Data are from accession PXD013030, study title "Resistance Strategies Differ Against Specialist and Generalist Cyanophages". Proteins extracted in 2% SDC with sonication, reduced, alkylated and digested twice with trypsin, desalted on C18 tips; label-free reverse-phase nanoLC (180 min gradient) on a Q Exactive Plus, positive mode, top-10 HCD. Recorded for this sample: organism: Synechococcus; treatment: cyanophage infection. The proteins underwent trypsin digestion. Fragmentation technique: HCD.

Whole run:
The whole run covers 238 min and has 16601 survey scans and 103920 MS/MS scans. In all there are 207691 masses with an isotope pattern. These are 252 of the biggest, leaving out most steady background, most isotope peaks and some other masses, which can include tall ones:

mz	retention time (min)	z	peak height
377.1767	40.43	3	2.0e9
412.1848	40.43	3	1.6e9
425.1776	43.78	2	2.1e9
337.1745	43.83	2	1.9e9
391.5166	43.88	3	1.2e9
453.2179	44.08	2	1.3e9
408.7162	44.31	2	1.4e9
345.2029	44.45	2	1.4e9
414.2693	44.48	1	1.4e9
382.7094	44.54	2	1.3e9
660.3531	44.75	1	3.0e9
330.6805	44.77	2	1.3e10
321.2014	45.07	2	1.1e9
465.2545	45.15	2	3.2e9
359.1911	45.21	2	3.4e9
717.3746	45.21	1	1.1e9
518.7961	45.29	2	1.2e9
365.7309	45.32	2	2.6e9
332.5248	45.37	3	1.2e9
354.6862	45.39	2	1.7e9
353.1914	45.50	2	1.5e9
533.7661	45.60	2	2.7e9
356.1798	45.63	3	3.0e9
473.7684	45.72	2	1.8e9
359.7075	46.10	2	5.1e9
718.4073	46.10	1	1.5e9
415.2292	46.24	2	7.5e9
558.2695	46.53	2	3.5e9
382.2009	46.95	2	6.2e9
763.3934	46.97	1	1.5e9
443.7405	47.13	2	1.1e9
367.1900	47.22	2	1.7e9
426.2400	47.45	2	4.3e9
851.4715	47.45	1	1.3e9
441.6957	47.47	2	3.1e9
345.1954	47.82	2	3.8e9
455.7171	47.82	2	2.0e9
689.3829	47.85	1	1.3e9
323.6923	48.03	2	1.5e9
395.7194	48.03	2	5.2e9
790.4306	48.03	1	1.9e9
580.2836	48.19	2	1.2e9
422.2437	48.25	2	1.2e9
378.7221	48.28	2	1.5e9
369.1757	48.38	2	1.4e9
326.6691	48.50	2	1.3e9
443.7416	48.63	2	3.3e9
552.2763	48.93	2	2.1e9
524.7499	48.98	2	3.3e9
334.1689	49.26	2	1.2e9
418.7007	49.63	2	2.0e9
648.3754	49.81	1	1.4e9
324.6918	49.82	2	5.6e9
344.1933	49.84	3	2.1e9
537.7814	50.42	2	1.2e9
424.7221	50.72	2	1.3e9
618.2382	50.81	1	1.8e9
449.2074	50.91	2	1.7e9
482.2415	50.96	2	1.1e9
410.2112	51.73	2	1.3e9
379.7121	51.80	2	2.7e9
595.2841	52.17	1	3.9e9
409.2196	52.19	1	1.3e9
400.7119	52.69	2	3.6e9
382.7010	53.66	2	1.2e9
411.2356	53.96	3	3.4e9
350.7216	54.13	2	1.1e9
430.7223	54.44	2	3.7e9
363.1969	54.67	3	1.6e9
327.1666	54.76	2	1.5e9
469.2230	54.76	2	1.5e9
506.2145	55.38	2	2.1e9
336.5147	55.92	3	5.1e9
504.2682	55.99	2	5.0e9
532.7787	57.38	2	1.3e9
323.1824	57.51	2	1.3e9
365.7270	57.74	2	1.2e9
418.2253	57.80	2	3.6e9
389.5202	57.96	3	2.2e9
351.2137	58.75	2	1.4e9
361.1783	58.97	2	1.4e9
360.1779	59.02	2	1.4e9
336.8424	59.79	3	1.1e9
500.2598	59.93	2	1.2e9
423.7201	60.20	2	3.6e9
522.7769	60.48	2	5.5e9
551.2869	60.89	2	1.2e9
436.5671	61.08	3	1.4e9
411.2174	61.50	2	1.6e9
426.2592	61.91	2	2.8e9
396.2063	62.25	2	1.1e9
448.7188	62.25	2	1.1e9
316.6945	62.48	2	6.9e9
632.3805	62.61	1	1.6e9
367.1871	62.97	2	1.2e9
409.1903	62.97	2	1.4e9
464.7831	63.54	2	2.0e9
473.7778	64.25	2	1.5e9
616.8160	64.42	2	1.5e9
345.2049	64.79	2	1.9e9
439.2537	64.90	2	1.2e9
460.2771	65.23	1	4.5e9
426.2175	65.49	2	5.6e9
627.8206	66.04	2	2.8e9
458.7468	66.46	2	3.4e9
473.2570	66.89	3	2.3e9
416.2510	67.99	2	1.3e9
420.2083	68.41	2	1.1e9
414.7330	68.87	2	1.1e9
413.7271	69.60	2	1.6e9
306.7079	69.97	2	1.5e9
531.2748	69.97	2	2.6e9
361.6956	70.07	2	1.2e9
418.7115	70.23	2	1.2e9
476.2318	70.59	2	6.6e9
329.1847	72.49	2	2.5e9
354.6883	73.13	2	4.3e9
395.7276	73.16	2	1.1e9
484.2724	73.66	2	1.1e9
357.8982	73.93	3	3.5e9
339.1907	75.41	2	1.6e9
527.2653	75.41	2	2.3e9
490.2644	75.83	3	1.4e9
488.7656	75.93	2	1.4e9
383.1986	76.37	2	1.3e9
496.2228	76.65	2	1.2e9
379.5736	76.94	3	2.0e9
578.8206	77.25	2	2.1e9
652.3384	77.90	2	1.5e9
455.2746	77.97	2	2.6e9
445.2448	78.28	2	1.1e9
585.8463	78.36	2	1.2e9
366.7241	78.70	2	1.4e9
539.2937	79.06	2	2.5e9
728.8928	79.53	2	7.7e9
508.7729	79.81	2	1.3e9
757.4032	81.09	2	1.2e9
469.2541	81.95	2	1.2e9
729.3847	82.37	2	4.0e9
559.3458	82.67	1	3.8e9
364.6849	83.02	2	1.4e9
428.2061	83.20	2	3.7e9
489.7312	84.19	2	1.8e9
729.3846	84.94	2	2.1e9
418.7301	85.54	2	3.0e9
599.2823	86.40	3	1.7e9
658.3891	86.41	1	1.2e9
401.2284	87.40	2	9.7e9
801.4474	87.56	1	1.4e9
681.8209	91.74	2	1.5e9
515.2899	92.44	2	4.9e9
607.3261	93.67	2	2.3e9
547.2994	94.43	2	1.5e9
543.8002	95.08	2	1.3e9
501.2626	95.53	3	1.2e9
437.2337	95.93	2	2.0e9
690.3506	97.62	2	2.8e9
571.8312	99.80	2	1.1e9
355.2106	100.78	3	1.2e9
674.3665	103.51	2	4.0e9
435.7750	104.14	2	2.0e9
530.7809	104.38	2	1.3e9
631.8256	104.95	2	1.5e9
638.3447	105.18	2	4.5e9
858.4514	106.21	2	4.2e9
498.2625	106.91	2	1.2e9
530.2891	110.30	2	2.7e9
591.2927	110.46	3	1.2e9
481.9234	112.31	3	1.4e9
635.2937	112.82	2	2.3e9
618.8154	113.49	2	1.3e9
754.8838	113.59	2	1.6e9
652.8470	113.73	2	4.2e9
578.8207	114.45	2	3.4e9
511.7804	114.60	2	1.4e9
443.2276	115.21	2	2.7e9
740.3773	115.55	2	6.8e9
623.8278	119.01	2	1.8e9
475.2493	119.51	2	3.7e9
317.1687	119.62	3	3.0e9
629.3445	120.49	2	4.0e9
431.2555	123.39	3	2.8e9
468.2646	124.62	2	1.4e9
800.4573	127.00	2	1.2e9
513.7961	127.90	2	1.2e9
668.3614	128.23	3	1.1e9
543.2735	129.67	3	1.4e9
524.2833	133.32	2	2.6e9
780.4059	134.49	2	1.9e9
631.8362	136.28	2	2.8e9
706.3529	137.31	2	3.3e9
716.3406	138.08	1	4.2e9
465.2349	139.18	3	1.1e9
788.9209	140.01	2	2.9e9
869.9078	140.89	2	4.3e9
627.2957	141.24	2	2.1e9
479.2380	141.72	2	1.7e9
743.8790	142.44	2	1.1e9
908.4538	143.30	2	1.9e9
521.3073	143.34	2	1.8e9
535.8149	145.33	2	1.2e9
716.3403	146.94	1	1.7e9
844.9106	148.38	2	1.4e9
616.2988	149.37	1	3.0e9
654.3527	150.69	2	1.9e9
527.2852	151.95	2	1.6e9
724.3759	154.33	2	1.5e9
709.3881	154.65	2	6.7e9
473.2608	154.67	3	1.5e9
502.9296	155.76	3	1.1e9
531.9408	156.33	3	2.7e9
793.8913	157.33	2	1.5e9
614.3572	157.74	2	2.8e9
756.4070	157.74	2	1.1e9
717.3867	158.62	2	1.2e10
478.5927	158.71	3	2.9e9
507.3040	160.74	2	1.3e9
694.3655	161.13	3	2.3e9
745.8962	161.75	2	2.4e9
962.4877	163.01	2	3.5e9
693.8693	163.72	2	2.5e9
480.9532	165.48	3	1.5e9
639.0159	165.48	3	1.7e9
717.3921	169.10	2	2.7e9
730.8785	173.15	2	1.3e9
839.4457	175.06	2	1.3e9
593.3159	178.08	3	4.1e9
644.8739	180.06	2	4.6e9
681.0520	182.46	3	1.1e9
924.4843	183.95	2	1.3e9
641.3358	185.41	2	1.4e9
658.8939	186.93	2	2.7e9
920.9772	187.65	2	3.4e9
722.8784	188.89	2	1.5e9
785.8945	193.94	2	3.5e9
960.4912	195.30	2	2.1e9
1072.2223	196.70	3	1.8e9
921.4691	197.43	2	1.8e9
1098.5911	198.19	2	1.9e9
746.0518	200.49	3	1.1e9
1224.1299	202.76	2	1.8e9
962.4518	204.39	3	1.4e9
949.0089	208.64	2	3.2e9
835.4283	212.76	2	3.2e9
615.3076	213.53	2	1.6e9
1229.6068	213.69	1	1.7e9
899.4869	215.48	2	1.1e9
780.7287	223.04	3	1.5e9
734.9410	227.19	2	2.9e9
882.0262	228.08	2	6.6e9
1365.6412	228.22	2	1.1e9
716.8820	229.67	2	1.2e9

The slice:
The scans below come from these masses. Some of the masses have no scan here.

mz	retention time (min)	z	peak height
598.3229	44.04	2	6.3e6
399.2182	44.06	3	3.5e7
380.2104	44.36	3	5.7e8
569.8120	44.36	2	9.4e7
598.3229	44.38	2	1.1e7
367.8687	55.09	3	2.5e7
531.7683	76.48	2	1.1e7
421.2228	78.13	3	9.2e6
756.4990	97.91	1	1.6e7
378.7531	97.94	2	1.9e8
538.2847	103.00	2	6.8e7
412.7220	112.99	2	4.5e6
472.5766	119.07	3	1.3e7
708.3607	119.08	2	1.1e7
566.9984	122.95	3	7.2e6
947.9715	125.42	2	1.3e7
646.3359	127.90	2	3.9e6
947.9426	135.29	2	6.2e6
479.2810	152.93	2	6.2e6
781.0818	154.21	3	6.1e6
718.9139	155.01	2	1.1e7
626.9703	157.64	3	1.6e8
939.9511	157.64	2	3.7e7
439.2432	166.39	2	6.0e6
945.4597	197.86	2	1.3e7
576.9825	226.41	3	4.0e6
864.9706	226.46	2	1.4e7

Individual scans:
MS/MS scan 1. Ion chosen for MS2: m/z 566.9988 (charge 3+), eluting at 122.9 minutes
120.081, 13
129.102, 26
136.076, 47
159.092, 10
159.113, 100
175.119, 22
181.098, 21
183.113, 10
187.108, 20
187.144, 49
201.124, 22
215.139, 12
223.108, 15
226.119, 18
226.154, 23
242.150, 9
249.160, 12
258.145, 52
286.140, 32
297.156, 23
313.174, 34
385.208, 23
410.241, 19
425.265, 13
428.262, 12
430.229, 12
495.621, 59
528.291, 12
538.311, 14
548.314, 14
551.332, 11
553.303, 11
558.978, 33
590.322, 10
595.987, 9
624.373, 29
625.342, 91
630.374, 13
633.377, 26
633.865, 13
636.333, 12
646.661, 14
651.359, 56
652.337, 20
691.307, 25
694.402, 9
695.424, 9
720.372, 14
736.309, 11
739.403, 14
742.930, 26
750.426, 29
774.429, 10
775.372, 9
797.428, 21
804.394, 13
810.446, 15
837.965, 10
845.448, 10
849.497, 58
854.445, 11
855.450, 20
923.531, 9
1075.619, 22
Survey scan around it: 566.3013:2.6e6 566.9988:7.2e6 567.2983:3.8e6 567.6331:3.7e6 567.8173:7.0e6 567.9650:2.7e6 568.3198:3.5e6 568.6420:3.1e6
Candidates, best first: {"TLPQALPEPKPPVSPK": "90%"}
Ions assigned:
- 425.265: y8++
- 630.374: y12++
- 694.402: y13++ +Q
- 742.930: y14++ +P
- 495.621: y14+++
- 215.139: b2 +TL
- 624.373: b6
- 1075.619: b10
- 538.311: b10++
- 129.102: y1-H2O
- 226.154: y2-H2O
- 187.144: a2
Probable co-eluting peptide: TC(cam)STQLLVTAPGAPQR (3+), giving y1 175.119, y5 528.291, y6 625.342, b6 691.307, y8 797.428, b7 804.394

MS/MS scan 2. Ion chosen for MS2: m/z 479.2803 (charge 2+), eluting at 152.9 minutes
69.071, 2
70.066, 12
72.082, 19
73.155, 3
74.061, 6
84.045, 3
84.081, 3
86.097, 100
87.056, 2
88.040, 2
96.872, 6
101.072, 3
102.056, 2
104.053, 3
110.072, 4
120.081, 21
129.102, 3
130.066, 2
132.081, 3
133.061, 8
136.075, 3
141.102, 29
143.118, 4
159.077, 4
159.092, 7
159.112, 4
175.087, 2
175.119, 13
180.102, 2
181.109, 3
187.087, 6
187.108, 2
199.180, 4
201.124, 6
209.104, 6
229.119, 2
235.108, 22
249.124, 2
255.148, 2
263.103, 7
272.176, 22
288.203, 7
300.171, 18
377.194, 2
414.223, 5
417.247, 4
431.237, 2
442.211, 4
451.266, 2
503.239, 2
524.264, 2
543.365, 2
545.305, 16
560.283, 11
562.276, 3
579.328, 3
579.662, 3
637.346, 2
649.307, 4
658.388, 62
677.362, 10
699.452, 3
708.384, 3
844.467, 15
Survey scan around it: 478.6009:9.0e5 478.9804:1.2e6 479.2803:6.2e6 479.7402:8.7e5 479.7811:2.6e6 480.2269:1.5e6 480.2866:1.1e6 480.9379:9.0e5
Candidates, best first: {"IWLQELR": "99%"}
Ions assigned:
- 175.119: y1 +R
- 288.203: y2 +L
- 417.247: y3 +E
- 545.305: y4 +Q
- 658.388: y5 +L
- 844.467: y6 +W
- 300.171: b2 +IW
- 414.223: y6-NH3++
- 272.176: a2
- 84.045: imm E-H2O
- 86.097: imm L/I
- 101.072: imm Q
- 102.056: imm E
- 159.092: imm W

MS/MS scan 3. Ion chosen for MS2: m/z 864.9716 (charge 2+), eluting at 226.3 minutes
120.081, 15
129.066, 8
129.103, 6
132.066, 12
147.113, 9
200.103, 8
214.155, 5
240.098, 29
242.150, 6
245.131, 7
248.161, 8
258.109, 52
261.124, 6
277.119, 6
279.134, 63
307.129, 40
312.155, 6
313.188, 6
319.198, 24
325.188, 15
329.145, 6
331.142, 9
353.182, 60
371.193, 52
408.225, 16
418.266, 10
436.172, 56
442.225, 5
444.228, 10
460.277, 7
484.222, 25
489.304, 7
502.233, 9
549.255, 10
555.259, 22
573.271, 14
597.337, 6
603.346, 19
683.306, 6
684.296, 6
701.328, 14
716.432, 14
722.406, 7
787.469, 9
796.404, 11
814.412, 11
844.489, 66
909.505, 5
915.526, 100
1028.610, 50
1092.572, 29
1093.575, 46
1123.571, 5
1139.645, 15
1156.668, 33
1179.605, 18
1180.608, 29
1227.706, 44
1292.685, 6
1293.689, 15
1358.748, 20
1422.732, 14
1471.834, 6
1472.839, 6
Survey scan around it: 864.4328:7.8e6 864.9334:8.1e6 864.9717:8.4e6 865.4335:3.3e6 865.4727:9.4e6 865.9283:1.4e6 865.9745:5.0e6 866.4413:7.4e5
Candidates, best first: {"EQLMAQIAGAINAVATK": "99%"}
Ions assigned:
- 147.113: y1 +K
- 248.161: y2 +T
- 319.198: y3 +A
- 418.266: y4 +V
- 489.304: y5 +A
- 603.346: y6 +N
- 716.432: y7 +I
- 787.469: y8 +A
- 844.489: y9 +G
- 915.526: y10 +A
- 1028.610: y11 +I
- 1156.668: y12 +Q
- 1227.706: y13 +A
- 1358.748: y14 +M
- 1471.834: y15 +L
- 258.109: b2 +EQ
- 371.193: b3 +L
- 502.233: b4 +M
- 573.271: b5 +A
- 701.328: b6 +Q
- 814.412: b7 +I
- 129.103: y1-H2O
- 1139.645: y12-NH3
- 240.098: b2-H2O
- 353.182: b3-H2O
- 484.222: b4-H2O
- 555.259: b5-H2O
- 684.296: b6-NH3
- 796.404: b7-H2O
- 129.066: int. AG
- 200.103: int. AQ
- 214.155: int. QL-CO
- 242.150: int. QL
- 245.131: int. LM
- 313.188: int. AQI
- 331.142: int. MAQ
- 444.228: int. QLMA
- 1472.839: y15 isotope

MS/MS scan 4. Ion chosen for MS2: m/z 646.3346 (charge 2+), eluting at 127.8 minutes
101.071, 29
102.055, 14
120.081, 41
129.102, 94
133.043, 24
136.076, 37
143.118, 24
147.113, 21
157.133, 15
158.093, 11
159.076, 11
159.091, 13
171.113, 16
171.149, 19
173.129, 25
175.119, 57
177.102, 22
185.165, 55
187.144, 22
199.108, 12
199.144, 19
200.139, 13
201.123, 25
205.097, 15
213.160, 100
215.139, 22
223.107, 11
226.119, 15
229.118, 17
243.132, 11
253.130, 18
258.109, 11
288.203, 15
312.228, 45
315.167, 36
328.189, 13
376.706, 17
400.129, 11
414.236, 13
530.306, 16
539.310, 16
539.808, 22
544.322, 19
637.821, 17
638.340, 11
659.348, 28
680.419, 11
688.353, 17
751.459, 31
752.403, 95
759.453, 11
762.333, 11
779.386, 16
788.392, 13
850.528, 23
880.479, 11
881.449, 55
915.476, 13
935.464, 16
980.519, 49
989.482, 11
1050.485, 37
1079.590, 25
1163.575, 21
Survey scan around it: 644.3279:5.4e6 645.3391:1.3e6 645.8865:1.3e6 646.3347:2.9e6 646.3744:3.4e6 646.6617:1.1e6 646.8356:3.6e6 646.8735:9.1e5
Candidates, best first: {"KLDFEDAANLR": "99%"}
Ions assigned:
- 175.119: y1 +R
- 288.203: y2 +L
- 544.322: y5 +AAN
- 659.348: y6 +D
- 788.392: y7 +E
- 935.464: y8 +F
- 1050.485: y9 +D
- 1163.575: y10 +L
- 158.093: y1-NH3
- 637.821: p-NH3++
- 102.055: imm E
- 120.081: imm F

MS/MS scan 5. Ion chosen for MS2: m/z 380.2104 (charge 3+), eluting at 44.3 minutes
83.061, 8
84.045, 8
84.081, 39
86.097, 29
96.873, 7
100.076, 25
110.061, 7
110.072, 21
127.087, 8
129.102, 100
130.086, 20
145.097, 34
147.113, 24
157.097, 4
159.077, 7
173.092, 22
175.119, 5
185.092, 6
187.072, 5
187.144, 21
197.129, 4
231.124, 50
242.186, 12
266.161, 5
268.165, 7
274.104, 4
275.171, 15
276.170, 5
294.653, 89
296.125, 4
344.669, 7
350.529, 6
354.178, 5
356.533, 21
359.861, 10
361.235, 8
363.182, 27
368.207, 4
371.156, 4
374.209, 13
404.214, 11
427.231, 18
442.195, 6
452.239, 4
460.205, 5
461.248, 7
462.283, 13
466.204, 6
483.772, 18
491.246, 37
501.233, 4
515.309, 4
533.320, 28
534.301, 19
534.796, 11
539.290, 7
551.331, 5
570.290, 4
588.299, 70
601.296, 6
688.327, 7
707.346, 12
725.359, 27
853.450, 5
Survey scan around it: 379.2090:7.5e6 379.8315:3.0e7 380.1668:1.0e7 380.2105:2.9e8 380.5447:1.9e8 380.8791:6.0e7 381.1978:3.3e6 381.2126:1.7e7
Candidates, best first: {"ATIKHPSEGAK": "90%"}
Ions assigned:
- 147.113: y1 +K
- 275.171: y3 +GA
- 404.214: y4 +E
- 491.246: y5 +S
- 588.299: y6 +P
- 294.653: y6++
- 725.359: y7 +H
- 363.182: y7++
- 853.450: y8 +K
- 427.231: y8++
- 483.772: y9++ +I
- 534.301: y10++ +T
- 356.533: y10+++
- 173.092: b2 +AT
- 551.331: b5 +IKH
- 276.170: b5++
- 461.248: b9++
- 129.102: y1-H2O
- 130.086: y1-NH3
- 570.290: y6-H2O
- 707.346: y7-H2O
- 354.178: y7-H2O++
- 268.165: b3-H2O
- 533.320: b5-H2O
- 452.239: b9-H2O++
- 145.097: a2
- 374.209: p-H2O+++
- 157.097: int. PS-CO
- 159.077: int. EG-CO
- 185.092: int. PS
- 187.072: int. EG
- 242.186: int. IK
- 266.161: int. KH
- 274.104: int. SEG
- 371.156: int. PSEG
- 442.195: int. PSEGA
- 84.045: imm E-H2O
- 84.081: imm K-NH3
- 86.097: imm L/I
- 110.072: imm H

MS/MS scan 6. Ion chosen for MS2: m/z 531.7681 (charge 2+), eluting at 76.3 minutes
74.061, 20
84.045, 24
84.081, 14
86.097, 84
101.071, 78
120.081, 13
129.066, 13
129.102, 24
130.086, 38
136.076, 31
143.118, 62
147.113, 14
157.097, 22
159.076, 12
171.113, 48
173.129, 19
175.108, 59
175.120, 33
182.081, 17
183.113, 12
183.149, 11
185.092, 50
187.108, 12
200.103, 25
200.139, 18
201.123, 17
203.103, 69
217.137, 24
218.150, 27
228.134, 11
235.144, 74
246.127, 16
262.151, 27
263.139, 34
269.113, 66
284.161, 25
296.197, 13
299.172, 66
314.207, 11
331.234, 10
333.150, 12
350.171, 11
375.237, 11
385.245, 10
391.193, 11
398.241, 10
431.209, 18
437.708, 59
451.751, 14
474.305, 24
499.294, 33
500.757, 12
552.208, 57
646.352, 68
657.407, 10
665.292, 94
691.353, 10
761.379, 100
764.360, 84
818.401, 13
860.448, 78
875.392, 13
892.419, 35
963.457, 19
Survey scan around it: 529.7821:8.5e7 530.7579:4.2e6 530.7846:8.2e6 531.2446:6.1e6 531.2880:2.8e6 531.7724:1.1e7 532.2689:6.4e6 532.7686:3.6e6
Candidates, best first: no confident match

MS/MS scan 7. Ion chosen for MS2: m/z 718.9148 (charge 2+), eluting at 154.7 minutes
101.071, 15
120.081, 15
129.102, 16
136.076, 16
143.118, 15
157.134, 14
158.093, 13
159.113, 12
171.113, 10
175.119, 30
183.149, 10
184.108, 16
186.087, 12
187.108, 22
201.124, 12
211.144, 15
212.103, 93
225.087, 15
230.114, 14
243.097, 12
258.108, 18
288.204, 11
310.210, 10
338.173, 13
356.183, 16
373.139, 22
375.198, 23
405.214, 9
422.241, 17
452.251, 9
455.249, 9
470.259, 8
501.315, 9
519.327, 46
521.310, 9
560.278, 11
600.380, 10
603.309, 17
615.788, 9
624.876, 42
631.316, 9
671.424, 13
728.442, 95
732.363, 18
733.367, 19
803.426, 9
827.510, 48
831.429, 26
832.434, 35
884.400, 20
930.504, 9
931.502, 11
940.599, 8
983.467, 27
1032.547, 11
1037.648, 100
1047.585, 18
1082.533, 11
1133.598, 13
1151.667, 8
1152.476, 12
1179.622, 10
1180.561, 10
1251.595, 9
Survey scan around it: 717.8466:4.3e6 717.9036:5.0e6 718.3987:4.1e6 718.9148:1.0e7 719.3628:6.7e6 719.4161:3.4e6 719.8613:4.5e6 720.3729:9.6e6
Candidates, best first: {"TSPNPLVGAVVLNR": "99%"}
Ions assigned:
- 175.119: y1 +R
- 501.315: y4 +VLN
- 600.380: y5 +V
- 671.424: y6 +A
- 728.442: y7 +G
- 827.510: y8 +V
- 940.599: y9 +L
- 1037.648: y10 +P
- 519.327: y10++
- 624.876: y12++ +PN
- 158.093: y1-NH3
- 310.210: int. PLV
- 422.241: int. PNPL
- 521.310: int. PNPLV

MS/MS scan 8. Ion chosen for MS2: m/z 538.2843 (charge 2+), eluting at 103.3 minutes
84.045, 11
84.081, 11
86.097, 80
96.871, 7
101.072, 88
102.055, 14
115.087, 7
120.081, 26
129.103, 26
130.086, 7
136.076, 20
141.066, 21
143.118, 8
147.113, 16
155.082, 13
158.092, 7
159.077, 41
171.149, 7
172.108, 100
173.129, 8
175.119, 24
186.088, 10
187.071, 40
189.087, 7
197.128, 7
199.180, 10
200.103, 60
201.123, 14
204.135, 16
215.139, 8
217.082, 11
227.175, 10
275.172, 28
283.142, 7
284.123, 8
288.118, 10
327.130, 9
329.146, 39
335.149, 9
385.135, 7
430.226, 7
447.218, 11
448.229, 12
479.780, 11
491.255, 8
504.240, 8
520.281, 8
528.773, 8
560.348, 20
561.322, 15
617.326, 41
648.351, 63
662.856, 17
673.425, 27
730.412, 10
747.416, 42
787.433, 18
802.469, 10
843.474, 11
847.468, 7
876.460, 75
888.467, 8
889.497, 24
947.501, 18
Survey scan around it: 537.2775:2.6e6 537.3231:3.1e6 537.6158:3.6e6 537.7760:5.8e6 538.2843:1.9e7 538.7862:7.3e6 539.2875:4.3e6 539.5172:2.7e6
Candidates, best first: {"(cam)-AAEVSLIC(cam)R": "85%"}
Ions assigned:
- 175.119: y1 +R
- 335.149: y2 +C(cam)
- 448.229: y3 +I
- 561.322: y4 +L
- 648.351: y5 +S
- 747.416: y6 +V
- 876.460: y7 +E
- 947.501: y8 +A
- 200.103: b2 +(cam)-AA
- 329.146: b3 +E
- 158.092: y1-NH3
- 430.226: y7-NH3++
- 101.072: a1
- 172.108: a2
- 173.129: int. SL-CO
- 199.180: int. LI-CO
- 201.123: int. SL
- 227.175: int. LI
- 84.045: imm E-H2O
- 86.097: imm L/I
- 102.055: imm E

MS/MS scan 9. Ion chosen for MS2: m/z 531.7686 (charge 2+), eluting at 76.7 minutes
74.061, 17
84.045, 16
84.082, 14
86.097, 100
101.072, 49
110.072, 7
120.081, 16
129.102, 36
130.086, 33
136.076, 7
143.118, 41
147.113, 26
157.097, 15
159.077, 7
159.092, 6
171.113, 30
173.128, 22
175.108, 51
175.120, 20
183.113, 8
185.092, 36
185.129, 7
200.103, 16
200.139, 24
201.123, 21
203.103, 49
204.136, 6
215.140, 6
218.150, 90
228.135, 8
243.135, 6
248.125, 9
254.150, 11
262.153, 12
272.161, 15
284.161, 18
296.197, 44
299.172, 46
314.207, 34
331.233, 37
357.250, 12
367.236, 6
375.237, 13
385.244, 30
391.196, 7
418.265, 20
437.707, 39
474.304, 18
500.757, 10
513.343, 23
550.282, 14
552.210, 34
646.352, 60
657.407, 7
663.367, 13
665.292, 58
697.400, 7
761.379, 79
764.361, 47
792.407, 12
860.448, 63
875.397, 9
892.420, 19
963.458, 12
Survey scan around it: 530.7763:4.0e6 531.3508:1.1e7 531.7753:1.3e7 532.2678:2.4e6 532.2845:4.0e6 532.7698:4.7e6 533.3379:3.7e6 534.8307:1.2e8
Candidates, best first: unknown

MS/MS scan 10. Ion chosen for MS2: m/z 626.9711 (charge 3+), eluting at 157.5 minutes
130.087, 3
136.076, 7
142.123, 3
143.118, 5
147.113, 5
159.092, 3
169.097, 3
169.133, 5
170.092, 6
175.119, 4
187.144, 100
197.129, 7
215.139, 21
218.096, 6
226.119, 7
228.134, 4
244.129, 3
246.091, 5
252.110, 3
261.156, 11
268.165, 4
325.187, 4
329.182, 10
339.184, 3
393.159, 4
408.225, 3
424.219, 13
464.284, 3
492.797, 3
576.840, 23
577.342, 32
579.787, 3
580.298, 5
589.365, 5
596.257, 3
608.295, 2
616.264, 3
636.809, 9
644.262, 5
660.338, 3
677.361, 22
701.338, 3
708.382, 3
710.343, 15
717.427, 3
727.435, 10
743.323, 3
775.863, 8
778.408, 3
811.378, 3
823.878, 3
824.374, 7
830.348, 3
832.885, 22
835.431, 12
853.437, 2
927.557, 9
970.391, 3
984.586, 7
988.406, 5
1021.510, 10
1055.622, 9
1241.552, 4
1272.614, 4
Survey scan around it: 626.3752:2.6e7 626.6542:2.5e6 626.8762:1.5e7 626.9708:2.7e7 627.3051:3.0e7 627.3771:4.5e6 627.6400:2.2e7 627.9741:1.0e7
Candidates, best first: {"TLNMFGGHWGTPGVYNK": "99%"}
Ions assigned:
- 147.113: y1 +K
- 261.156: y2 +N
- 424.219: y3 +Y
- 677.361: y6 +PGV
- 339.184: y6++
- 778.408: y7 +T
- 835.431: y8 +G
- 1021.510: y9 +W
- 579.787: y10++ +H
- 608.295: y11++ +G
- 1272.614: y12 +G
- 636.809: y12++
- 710.343: y13++ +F
- 775.863: y14++ +M
- 832.885: y15++ +N
- 215.139: b2 +TL
- 329.182: b3 +N
- 130.087: y1-NH3
- 244.129: y2-NH3
- 660.338: y6-NH3
- 701.338: y13-H2O++
- 823.878: y15-H2O++
- 824.374: y15-NH3++
- 197.129: b2-H2O
- 187.144: a2
- 218.096: int. NM-CO
- 228.134: int. LN
- 246.091: int. NM
- 252.110: int. GGH
- 393.159: int. NMF
- 136.076: imm Y
- 159.092: imm W
Probable co-eluting peptide: VPAGPLQSLTLR (2+), giving y1 175.119, b3 268.165, b4 325.187, y5 589.365, y6 717.427, y8 927.557, y9 984.586, y10 1055.622

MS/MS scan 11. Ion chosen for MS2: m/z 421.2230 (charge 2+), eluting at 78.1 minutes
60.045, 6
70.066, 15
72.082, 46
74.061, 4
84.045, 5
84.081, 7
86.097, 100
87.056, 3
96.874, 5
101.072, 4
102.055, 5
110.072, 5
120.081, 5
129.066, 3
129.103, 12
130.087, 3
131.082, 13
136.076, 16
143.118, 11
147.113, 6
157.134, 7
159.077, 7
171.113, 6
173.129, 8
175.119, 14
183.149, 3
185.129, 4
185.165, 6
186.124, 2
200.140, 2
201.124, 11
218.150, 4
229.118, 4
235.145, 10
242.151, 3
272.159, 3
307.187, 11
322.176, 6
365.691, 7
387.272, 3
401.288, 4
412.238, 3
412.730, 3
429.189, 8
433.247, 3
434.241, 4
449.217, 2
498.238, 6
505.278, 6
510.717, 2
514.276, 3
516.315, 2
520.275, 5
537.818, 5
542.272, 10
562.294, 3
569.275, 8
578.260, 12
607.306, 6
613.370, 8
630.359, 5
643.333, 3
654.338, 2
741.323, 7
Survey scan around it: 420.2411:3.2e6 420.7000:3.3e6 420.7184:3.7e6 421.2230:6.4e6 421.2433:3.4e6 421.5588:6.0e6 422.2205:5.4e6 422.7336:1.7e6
Candidates, best first: {"SAIAGFM(ox)K picked at isotope +1": "30%"}
Ions assigned:
- 147.113: y1 +K
- 498.238: y4 +GFM(ox)
- 569.275: y5 +A
- 159.077: b2 +SA
- 272.159: b3 +I
- 129.103: y1-H2O
- 130.087: y1-NH3
- 434.241: y4-CH4SO
- 505.278: y5-CH4SO
- 60.045: a1
- 131.082: a2
- 242.151: int. IAG
- 84.081: imm K-NH3
- 86.097: imm L/I
- 120.081: imm F

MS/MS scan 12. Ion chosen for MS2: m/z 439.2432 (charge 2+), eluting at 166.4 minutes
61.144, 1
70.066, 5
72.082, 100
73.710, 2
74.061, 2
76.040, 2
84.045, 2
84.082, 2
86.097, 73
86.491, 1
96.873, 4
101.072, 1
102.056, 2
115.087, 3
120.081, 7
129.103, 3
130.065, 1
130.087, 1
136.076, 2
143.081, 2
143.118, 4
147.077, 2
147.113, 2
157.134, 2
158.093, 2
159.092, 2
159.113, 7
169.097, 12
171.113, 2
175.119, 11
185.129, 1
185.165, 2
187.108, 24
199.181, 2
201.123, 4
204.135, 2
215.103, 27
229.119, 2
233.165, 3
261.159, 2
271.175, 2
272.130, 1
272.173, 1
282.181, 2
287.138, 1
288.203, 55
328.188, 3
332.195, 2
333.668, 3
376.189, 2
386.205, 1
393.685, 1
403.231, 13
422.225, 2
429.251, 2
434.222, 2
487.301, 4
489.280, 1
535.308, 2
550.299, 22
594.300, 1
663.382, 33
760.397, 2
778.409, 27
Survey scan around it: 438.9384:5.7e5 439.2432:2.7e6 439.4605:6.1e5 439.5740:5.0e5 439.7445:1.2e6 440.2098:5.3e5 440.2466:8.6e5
Candidates, best first: {"VDLFDLR": "99%"}
Ions assigned:
- 175.119: y1 +R
- 288.203: y2 +L
- 403.231: y3 +D
- 550.299: y4 +F
- 663.382: y5 +L
- 332.195: y5++
- 778.409: y6 +D
- 215.103: b2 +VD
- 328.188: b3 +L
- 158.093: y1-NH3
- 271.175: y2-NH3
- 386.205: y3-NH3
- 760.397: y6-H2O
- 187.108: a2
- 201.123: int. DL-CO
- 229.119: int. DL
- 233.165: int. LF-CO
- 261.159: int. LF
- 376.189: int. DLF
- 72.082: imm V
- 86.097: imm L/I
- 120.081: imm F

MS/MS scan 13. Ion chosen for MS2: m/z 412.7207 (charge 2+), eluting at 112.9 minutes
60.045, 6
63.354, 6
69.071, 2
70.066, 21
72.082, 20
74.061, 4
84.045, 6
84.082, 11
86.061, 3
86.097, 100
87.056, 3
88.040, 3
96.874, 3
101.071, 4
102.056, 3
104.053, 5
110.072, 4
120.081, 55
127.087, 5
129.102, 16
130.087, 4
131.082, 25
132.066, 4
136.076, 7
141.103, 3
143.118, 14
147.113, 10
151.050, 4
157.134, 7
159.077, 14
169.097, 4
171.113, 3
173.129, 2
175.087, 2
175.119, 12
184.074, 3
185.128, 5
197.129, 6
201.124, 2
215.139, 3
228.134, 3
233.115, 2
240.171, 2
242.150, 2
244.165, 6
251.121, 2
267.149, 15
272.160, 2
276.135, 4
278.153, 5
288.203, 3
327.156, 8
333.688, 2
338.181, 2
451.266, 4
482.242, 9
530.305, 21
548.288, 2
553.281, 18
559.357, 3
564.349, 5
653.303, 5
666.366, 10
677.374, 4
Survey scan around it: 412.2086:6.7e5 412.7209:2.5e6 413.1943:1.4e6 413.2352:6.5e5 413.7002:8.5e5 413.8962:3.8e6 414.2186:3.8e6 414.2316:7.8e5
Candidates, best first: {"SAIAGFMK": "99%"}
Ions assigned:
- 147.113: y1 +K
- 278.153: y2 +M
- 482.242: y4 +GF
- 553.281: y5 +A
- 666.366: y6 +I
- 333.688: y6++
- 159.077: b2 +SA
- 272.160: b3 +I
- 129.102: y1-H2O
- 130.087: y1-NH3
- 233.115: y4-NH3++
- 60.045: a1
- 131.082: a2
- 244.165: a3
- 157.134: int. AI-CO
- 185.128: int. AI
- 242.150: int. IAG
- 276.135: int. AGF
- 84.082: imm K-NH3
- 86.097: imm L/I
- 104.053: imm M
- 120.081: imm F

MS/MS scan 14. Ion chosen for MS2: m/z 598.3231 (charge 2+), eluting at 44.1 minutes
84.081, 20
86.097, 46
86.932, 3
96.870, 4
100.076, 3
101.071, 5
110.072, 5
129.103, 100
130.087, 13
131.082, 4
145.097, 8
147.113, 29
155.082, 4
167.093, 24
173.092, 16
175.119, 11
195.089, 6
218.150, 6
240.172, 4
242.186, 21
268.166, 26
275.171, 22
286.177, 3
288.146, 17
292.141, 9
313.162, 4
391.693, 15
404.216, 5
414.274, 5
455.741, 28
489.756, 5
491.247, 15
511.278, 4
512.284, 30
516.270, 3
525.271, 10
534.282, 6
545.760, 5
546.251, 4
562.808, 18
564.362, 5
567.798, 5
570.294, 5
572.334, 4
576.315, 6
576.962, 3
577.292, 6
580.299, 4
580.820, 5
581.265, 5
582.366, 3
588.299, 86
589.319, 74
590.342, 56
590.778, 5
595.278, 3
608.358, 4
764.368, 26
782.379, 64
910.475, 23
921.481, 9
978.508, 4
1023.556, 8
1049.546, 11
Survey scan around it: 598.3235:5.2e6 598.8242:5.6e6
Relative to scan 5, the neutral mass is about 57.02 Da heavier. Recurring here: scan 5's b2, y1, y3, y4, y5 and y6. Shifted by that mass, divided by the ion's charge: that scan's b5 to 608.358, b9++ to 489.756, y7 to 782.379, y7++ to 391.693, y8 to 910.475.
Candidates, best first: {"ATIKH(cam)PSEGAK": "90%"}
Ions assigned:
- 147.113: y1 +K
- 218.150: y2 +A
- 275.171: y3 +G
- 404.216: y4 +E
- 491.247: y5 +S
- 588.299: y6 +P
- 782.379: y7 +H(cam)
- 391.693: y7++
- 910.475: y8 +K
- 455.741: y8++
- 1023.556: y9 +I
- 512.284: y9++
- 562.808: y10++ +T
- 173.092: b2 +AT
- 286.177: b3 +I
- 414.274: b4 +K
- 608.358: b5 +H(cam)
- 921.481: b8 +PSE
- 978.508: b9 +G
- 489.756: b9++
- 1049.546: b10 +A
- 525.271: b10++
- 129.103: y1-H2O
- 130.087: y1-NH3
- 570.294: y6-H2O
- 764.368: y7-H2O
- 155.082: b2-H2O
- 268.166: b3-H2O
- 590.342: b5-H2O
- 516.270: b10-H2O++
- 145.097: a2
- 589.319: p-H2O++
- 242.186: int. IK
- 292.141: int. H(cam)P
- 84.081: imm K-NH3
- 86.097: imm L/I
- 110.072: imm H

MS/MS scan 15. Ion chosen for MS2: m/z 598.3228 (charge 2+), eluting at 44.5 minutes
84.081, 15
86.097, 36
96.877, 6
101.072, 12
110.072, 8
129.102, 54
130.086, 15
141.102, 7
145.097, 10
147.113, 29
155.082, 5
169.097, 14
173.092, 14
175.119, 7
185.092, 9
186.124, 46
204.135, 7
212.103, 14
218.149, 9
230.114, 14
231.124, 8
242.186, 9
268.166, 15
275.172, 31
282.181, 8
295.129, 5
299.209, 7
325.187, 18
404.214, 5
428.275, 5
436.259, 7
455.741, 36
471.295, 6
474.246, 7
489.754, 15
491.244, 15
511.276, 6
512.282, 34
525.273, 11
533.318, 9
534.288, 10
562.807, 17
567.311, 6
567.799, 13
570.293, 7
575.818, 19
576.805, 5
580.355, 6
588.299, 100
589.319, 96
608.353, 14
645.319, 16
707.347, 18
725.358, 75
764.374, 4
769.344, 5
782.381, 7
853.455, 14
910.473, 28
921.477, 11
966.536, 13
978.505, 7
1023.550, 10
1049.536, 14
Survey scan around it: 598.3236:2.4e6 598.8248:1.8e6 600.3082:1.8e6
Candidates, best first: no reliable match

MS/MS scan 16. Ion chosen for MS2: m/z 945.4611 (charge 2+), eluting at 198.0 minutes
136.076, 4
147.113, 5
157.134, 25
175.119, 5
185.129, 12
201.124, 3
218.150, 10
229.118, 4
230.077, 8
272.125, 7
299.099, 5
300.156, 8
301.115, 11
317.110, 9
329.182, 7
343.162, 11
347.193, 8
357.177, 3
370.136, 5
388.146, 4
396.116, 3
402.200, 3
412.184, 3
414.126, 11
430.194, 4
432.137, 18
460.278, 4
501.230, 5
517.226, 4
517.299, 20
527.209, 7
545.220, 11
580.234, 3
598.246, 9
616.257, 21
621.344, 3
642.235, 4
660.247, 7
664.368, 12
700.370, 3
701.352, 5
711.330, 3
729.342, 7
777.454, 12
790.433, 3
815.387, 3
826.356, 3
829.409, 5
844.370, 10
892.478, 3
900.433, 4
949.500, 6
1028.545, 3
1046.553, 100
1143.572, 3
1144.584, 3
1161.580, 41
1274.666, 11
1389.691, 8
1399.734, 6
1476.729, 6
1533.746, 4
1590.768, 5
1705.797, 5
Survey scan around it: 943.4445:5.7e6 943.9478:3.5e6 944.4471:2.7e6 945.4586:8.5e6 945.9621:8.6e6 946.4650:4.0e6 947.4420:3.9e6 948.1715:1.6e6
Candidates, best first: {"AIDGGSDIDPGDLFGLEAK": "99%"}
Ions assigned:
- 147.113: y1 +K
- 218.150: y2 +A
- 347.193: y3 +E
- 460.278: y4 +L
- 517.299: y5 +G
- 664.368: y6 +F
- 777.454: y7 +L
- 892.478: y8 +D
- 949.500: y9 +G
- 1046.553: y10 +P
- 1161.580: y11 +D
- 1274.666: y12 +I
- 1389.691: y13 +D
- 1476.729: y14 +S
- 1533.746: y15 +G
- 1590.768: y16 +G
- 1705.797: y17 +D
- 185.129: b2 +AI
- 300.156: b3 +D
- 357.177: b4 +G
- 501.230: b6 +GS
- 616.257: b7 +D
- 729.342: b8 +I
- 844.370: b9 +D
- 201.124: y2-NH3
- 329.182: y3-H2O
- 1028.545: y10-H2O
- 1143.572: y11-H2O
- 598.246: b7-H2O
- 711.330: b8-H2O
- 826.356: b9-H2O
- 157.134: a2
- 701.352: a8
- 229.118: int. ID
- 230.077: int. DGG
- 317.110: int. DGGS
- 343.162: int. IDGG
- 1144.584: y11-H2O isotope

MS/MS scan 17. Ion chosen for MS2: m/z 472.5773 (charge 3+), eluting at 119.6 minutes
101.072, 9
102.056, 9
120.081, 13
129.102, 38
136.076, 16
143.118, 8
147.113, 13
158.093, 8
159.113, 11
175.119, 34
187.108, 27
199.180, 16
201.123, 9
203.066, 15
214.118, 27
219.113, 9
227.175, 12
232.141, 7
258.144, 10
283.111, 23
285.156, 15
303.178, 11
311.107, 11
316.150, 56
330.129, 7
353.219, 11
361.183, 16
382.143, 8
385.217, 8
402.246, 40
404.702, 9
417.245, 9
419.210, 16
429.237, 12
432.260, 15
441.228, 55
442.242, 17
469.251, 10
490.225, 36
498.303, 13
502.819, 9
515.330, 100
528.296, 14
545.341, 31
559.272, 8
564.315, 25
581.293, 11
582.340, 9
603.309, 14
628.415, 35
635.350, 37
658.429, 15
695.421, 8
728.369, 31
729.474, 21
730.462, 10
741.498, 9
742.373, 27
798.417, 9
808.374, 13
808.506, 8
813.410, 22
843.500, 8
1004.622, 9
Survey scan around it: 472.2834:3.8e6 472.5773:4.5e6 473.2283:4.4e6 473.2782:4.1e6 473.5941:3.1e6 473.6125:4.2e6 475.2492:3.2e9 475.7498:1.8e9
Candidates, best first: {"RVEIEDALEADR": "99%"}
Ions assigned:
- 175.119: y1 +R
- 361.183: y3 +AD
- 490.225: y4 +E
- 603.309: y5 +L
- 385.217: b3 +RVE
- 498.303: b4 +I
- 742.373: b6 +ED
- 813.410: b7 +A
- 158.093: y1-NH3
- 120.081: b2-NH3++
- 102.056: imm E
Probable co-eluting peptide: M(ox)YAFLER (2+), giving b2 311.107, b3 382.143, y3 417.245, y4 564.315, y5 635.350, y6 798.417

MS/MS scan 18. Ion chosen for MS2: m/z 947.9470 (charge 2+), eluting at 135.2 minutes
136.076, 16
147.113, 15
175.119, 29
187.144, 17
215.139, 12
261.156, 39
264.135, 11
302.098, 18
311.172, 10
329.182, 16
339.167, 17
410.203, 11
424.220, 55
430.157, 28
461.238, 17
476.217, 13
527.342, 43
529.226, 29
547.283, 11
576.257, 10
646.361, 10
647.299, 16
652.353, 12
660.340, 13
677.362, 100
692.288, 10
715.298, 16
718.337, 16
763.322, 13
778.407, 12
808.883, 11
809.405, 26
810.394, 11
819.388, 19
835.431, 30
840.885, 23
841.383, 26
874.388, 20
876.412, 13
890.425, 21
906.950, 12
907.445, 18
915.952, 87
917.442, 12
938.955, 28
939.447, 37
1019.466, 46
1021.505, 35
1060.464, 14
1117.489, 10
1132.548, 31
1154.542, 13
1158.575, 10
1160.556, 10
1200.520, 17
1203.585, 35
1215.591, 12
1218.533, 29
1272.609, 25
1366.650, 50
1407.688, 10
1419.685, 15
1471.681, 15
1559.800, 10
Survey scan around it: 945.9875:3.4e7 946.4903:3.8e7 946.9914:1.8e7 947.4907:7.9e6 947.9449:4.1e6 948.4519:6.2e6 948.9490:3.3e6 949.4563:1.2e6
Relative to scan 10, this peptide measures about 15.99 Da heavier. Shared peaks include that scan's y1, y2, y3, y6, y7, y8, y9 and y12. Moved by the same mass, divided by the ion's charge: scan 10's y15++ to 840.885.
Candidates, best first: {"TLNM(ox)FGGHWGTPGVYNK": "99%"}
Ions assigned:
- 147.113: y1 +K
- 261.156: y2 +N
- 424.220: y3 +Y
- 677.362: y6 +PGV
- 778.407: y7 +T
- 835.431: y8 +G
- 1021.505: y9 +W
- 1158.575: y10 +H
- 1215.591: y11 +G
- 1272.609: y12 +G
- 1419.685: y13 +F
- 840.885: y15++ +NM(ox)
- 215.139: b2 +TL
- 329.182: b3 +N
- 476.217: b4 +M(ox)
- 874.388: b8
- 1060.464: b9 +W
- 1117.489: b10 +G
- 1218.533: b11 +T
- 1471.681: b14 +PGV
- 660.340: y6-NH3
- 808.883: y15-CH4SO++
- 311.172: b3-H2O
- 810.394: b8-CH4SO
- 1154.542: b11-CH4SO
- 1200.520: b11-H2O
- 1407.688: b14-CH4SO
- 187.144: a2
- 915.952: p-CH4SO++
- 136.076: imm Y
- 841.383: y15++ isotope

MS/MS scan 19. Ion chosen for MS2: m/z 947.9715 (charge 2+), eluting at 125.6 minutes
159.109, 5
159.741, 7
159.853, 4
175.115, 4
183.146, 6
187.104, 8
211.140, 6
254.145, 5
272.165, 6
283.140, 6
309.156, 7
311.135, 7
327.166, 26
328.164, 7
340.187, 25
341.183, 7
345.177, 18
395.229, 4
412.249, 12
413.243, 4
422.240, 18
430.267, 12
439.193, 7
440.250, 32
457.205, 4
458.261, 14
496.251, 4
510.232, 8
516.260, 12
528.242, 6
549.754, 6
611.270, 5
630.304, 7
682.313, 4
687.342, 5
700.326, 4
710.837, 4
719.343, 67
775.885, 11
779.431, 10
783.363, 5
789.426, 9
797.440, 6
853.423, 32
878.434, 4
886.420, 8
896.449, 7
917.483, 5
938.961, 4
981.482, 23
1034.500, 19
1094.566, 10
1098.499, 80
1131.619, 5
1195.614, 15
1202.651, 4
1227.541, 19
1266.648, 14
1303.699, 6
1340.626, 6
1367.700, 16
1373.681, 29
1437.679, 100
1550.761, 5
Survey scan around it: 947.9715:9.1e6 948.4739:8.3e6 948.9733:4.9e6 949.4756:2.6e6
Candidates, best first: {"EAGAQATATIQPM(ox)LSYAR": "90%"}
Ions assigned:
- 496.251: y4
- 853.423: y7 +PM(ox)L
- 981.482: y8 +Q
- 1094.566: y9 +I
- 1195.614: y10 +T
- 1266.648: y11 +A
- 1367.700: y12 +T
- 457.205: b5
- 528.242: b6 +A
- 700.326: b8 +TA
- 789.426: y7-CH4SO
- 917.483: y8-CH4SO
- 1131.619: y10-CH4SO
- 1202.651: y11-CH4SO
- 1303.699: y12-CH4SO
- 311.135: b4-H2O
- 439.193: b5-H2O
- 510.232: b6-H2O
- 682.313: b8-H2O
- 783.363: b9-H2O
- 896.449: b10-H2O
- 938.961: p-H2O++
- 328.164: int. AGAQ
- 440.250: int. TIQP
Probable co-eluting peptide: SVGTLPLEPDQQNPM(ox)PR (2+), giving b4 345.177, b5 458.261, y4 516.260, y5 630.304, b8 797.440, y7 886.420, y9 1098.499, y10 1227.541, y11 1340.626, y12 1437.679, y13 1550.761

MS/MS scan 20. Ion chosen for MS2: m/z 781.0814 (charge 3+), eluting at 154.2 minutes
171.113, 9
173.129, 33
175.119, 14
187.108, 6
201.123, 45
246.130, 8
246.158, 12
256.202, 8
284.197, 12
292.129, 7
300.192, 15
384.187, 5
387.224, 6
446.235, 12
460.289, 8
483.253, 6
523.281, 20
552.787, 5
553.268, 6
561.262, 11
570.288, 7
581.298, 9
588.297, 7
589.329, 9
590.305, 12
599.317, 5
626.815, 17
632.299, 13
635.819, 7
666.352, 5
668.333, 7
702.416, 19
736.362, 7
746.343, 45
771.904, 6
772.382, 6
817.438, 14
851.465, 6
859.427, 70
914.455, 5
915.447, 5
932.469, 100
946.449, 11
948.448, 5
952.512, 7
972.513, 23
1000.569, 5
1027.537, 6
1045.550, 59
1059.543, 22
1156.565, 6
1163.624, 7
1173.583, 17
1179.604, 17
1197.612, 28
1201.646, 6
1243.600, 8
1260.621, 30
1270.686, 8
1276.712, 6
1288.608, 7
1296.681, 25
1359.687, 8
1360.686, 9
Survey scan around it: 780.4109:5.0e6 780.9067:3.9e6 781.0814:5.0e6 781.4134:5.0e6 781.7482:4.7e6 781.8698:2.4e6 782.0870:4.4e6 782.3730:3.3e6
Candidates, best first: {"AVILTHSETSTGVIN(deam)DLETIAR": "99%"}
Ions assigned:
- 175.119: y1 +R
- 246.158: y2 +A
- 460.289: y4 +TI
- 589.329: y5 +E
- 702.416: y6 +L
- 817.438: y7 +D
- 932.469: y8 +N(deam)
- 1045.550: y9 +I
- 523.281: y9++
- 1201.646: y11 +GV
- 171.113: b2 +AV
- 284.197: b3 +I
- 851.465: b8
- 952.512: b9 +T
- 1197.612: b12 +STG
- 1296.681: b13 +V
- 914.455: y8-H2O
- 915.447: y8-NH3
- 1027.537: y9-H2O
- 1179.604: b12-H2O
- 590.305: b12-H2O++
- 256.202: a3

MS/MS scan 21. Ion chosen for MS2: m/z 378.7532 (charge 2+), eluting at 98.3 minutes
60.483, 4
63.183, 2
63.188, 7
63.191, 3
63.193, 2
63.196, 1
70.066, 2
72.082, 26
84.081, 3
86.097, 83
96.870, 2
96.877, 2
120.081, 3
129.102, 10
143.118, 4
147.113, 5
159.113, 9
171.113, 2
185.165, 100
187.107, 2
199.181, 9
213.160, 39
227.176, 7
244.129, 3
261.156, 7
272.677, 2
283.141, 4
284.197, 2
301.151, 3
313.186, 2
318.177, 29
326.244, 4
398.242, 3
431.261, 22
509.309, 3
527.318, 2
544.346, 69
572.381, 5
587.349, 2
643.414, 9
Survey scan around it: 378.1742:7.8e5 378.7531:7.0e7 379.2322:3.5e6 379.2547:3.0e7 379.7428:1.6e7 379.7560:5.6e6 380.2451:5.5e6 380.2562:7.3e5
Candidates, best first: {"LVLIGNK": "99%"}
Ions assigned:
- 147.113: y1 +K
- 261.156: y2 +N
- 318.177: y3 +G
- 431.261: y4 +I
- 544.346: y5 +L
- 272.677: y5++
- 643.414: y6 +V
- 213.160: b2 +LV
- 326.244: b3 +L
- 129.102: y1-H2O
- 244.129: y2-NH3
- 301.151: y3-NH3
- 527.318: y5-NH3
- 185.165: a2
- 143.118: int. IG-CO
- 171.113: int. IG
- 199.181: int. LI-CO
- 227.176: int. LI
- 284.197: int. LIG
- 398.242: int. LIGN
- 72.082: imm V
- 84.081: imm K-NH3
- 86.097: imm L/I

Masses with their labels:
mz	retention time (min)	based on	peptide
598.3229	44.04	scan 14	ATIKH(cam)PSEGAK
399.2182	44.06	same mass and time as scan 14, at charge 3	ATIKH(cam)PSEGAK
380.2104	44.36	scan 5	ATIKHPSEGAK
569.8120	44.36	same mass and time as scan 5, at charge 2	ATIKHPSEGAK
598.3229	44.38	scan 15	no label
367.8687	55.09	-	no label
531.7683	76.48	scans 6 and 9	no label
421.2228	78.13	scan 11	SAIAGFM(ox)K picked at isotope +1 (only a guess)
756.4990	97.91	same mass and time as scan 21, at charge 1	LVLIGNK
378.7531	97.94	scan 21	LVLIGNK
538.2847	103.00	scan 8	(cam)-AAEVSLIC(cam)R
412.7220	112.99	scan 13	SAIAGFMK
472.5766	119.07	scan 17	RVEIEDALEADR
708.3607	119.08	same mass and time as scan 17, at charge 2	RVEIEDALEADR
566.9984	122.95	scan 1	TLPQALPEPKPPVSPK
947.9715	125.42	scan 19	EAGAQATATIQPM(ox)LSYAR
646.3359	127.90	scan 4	KLDFEDAANLR
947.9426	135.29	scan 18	TLNM(ox)FGGHWGTPGVYNK
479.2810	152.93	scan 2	IWLQELR
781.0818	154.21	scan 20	AVILTHSETSTGVIN(deam)DLETIAR
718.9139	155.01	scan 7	TSPNPLVGAVVLNR
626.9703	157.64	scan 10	TLNMFGGHWGTPGVYNK
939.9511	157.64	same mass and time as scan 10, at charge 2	TLNMFGGHWGTPGVYNK
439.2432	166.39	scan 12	VDLFDLR
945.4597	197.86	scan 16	AIDGGSDIDPGDLFGLEAK
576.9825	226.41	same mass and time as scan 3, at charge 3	EQLMAQIAGAINAVATK
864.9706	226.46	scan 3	EQLMAQIAGAINAVATK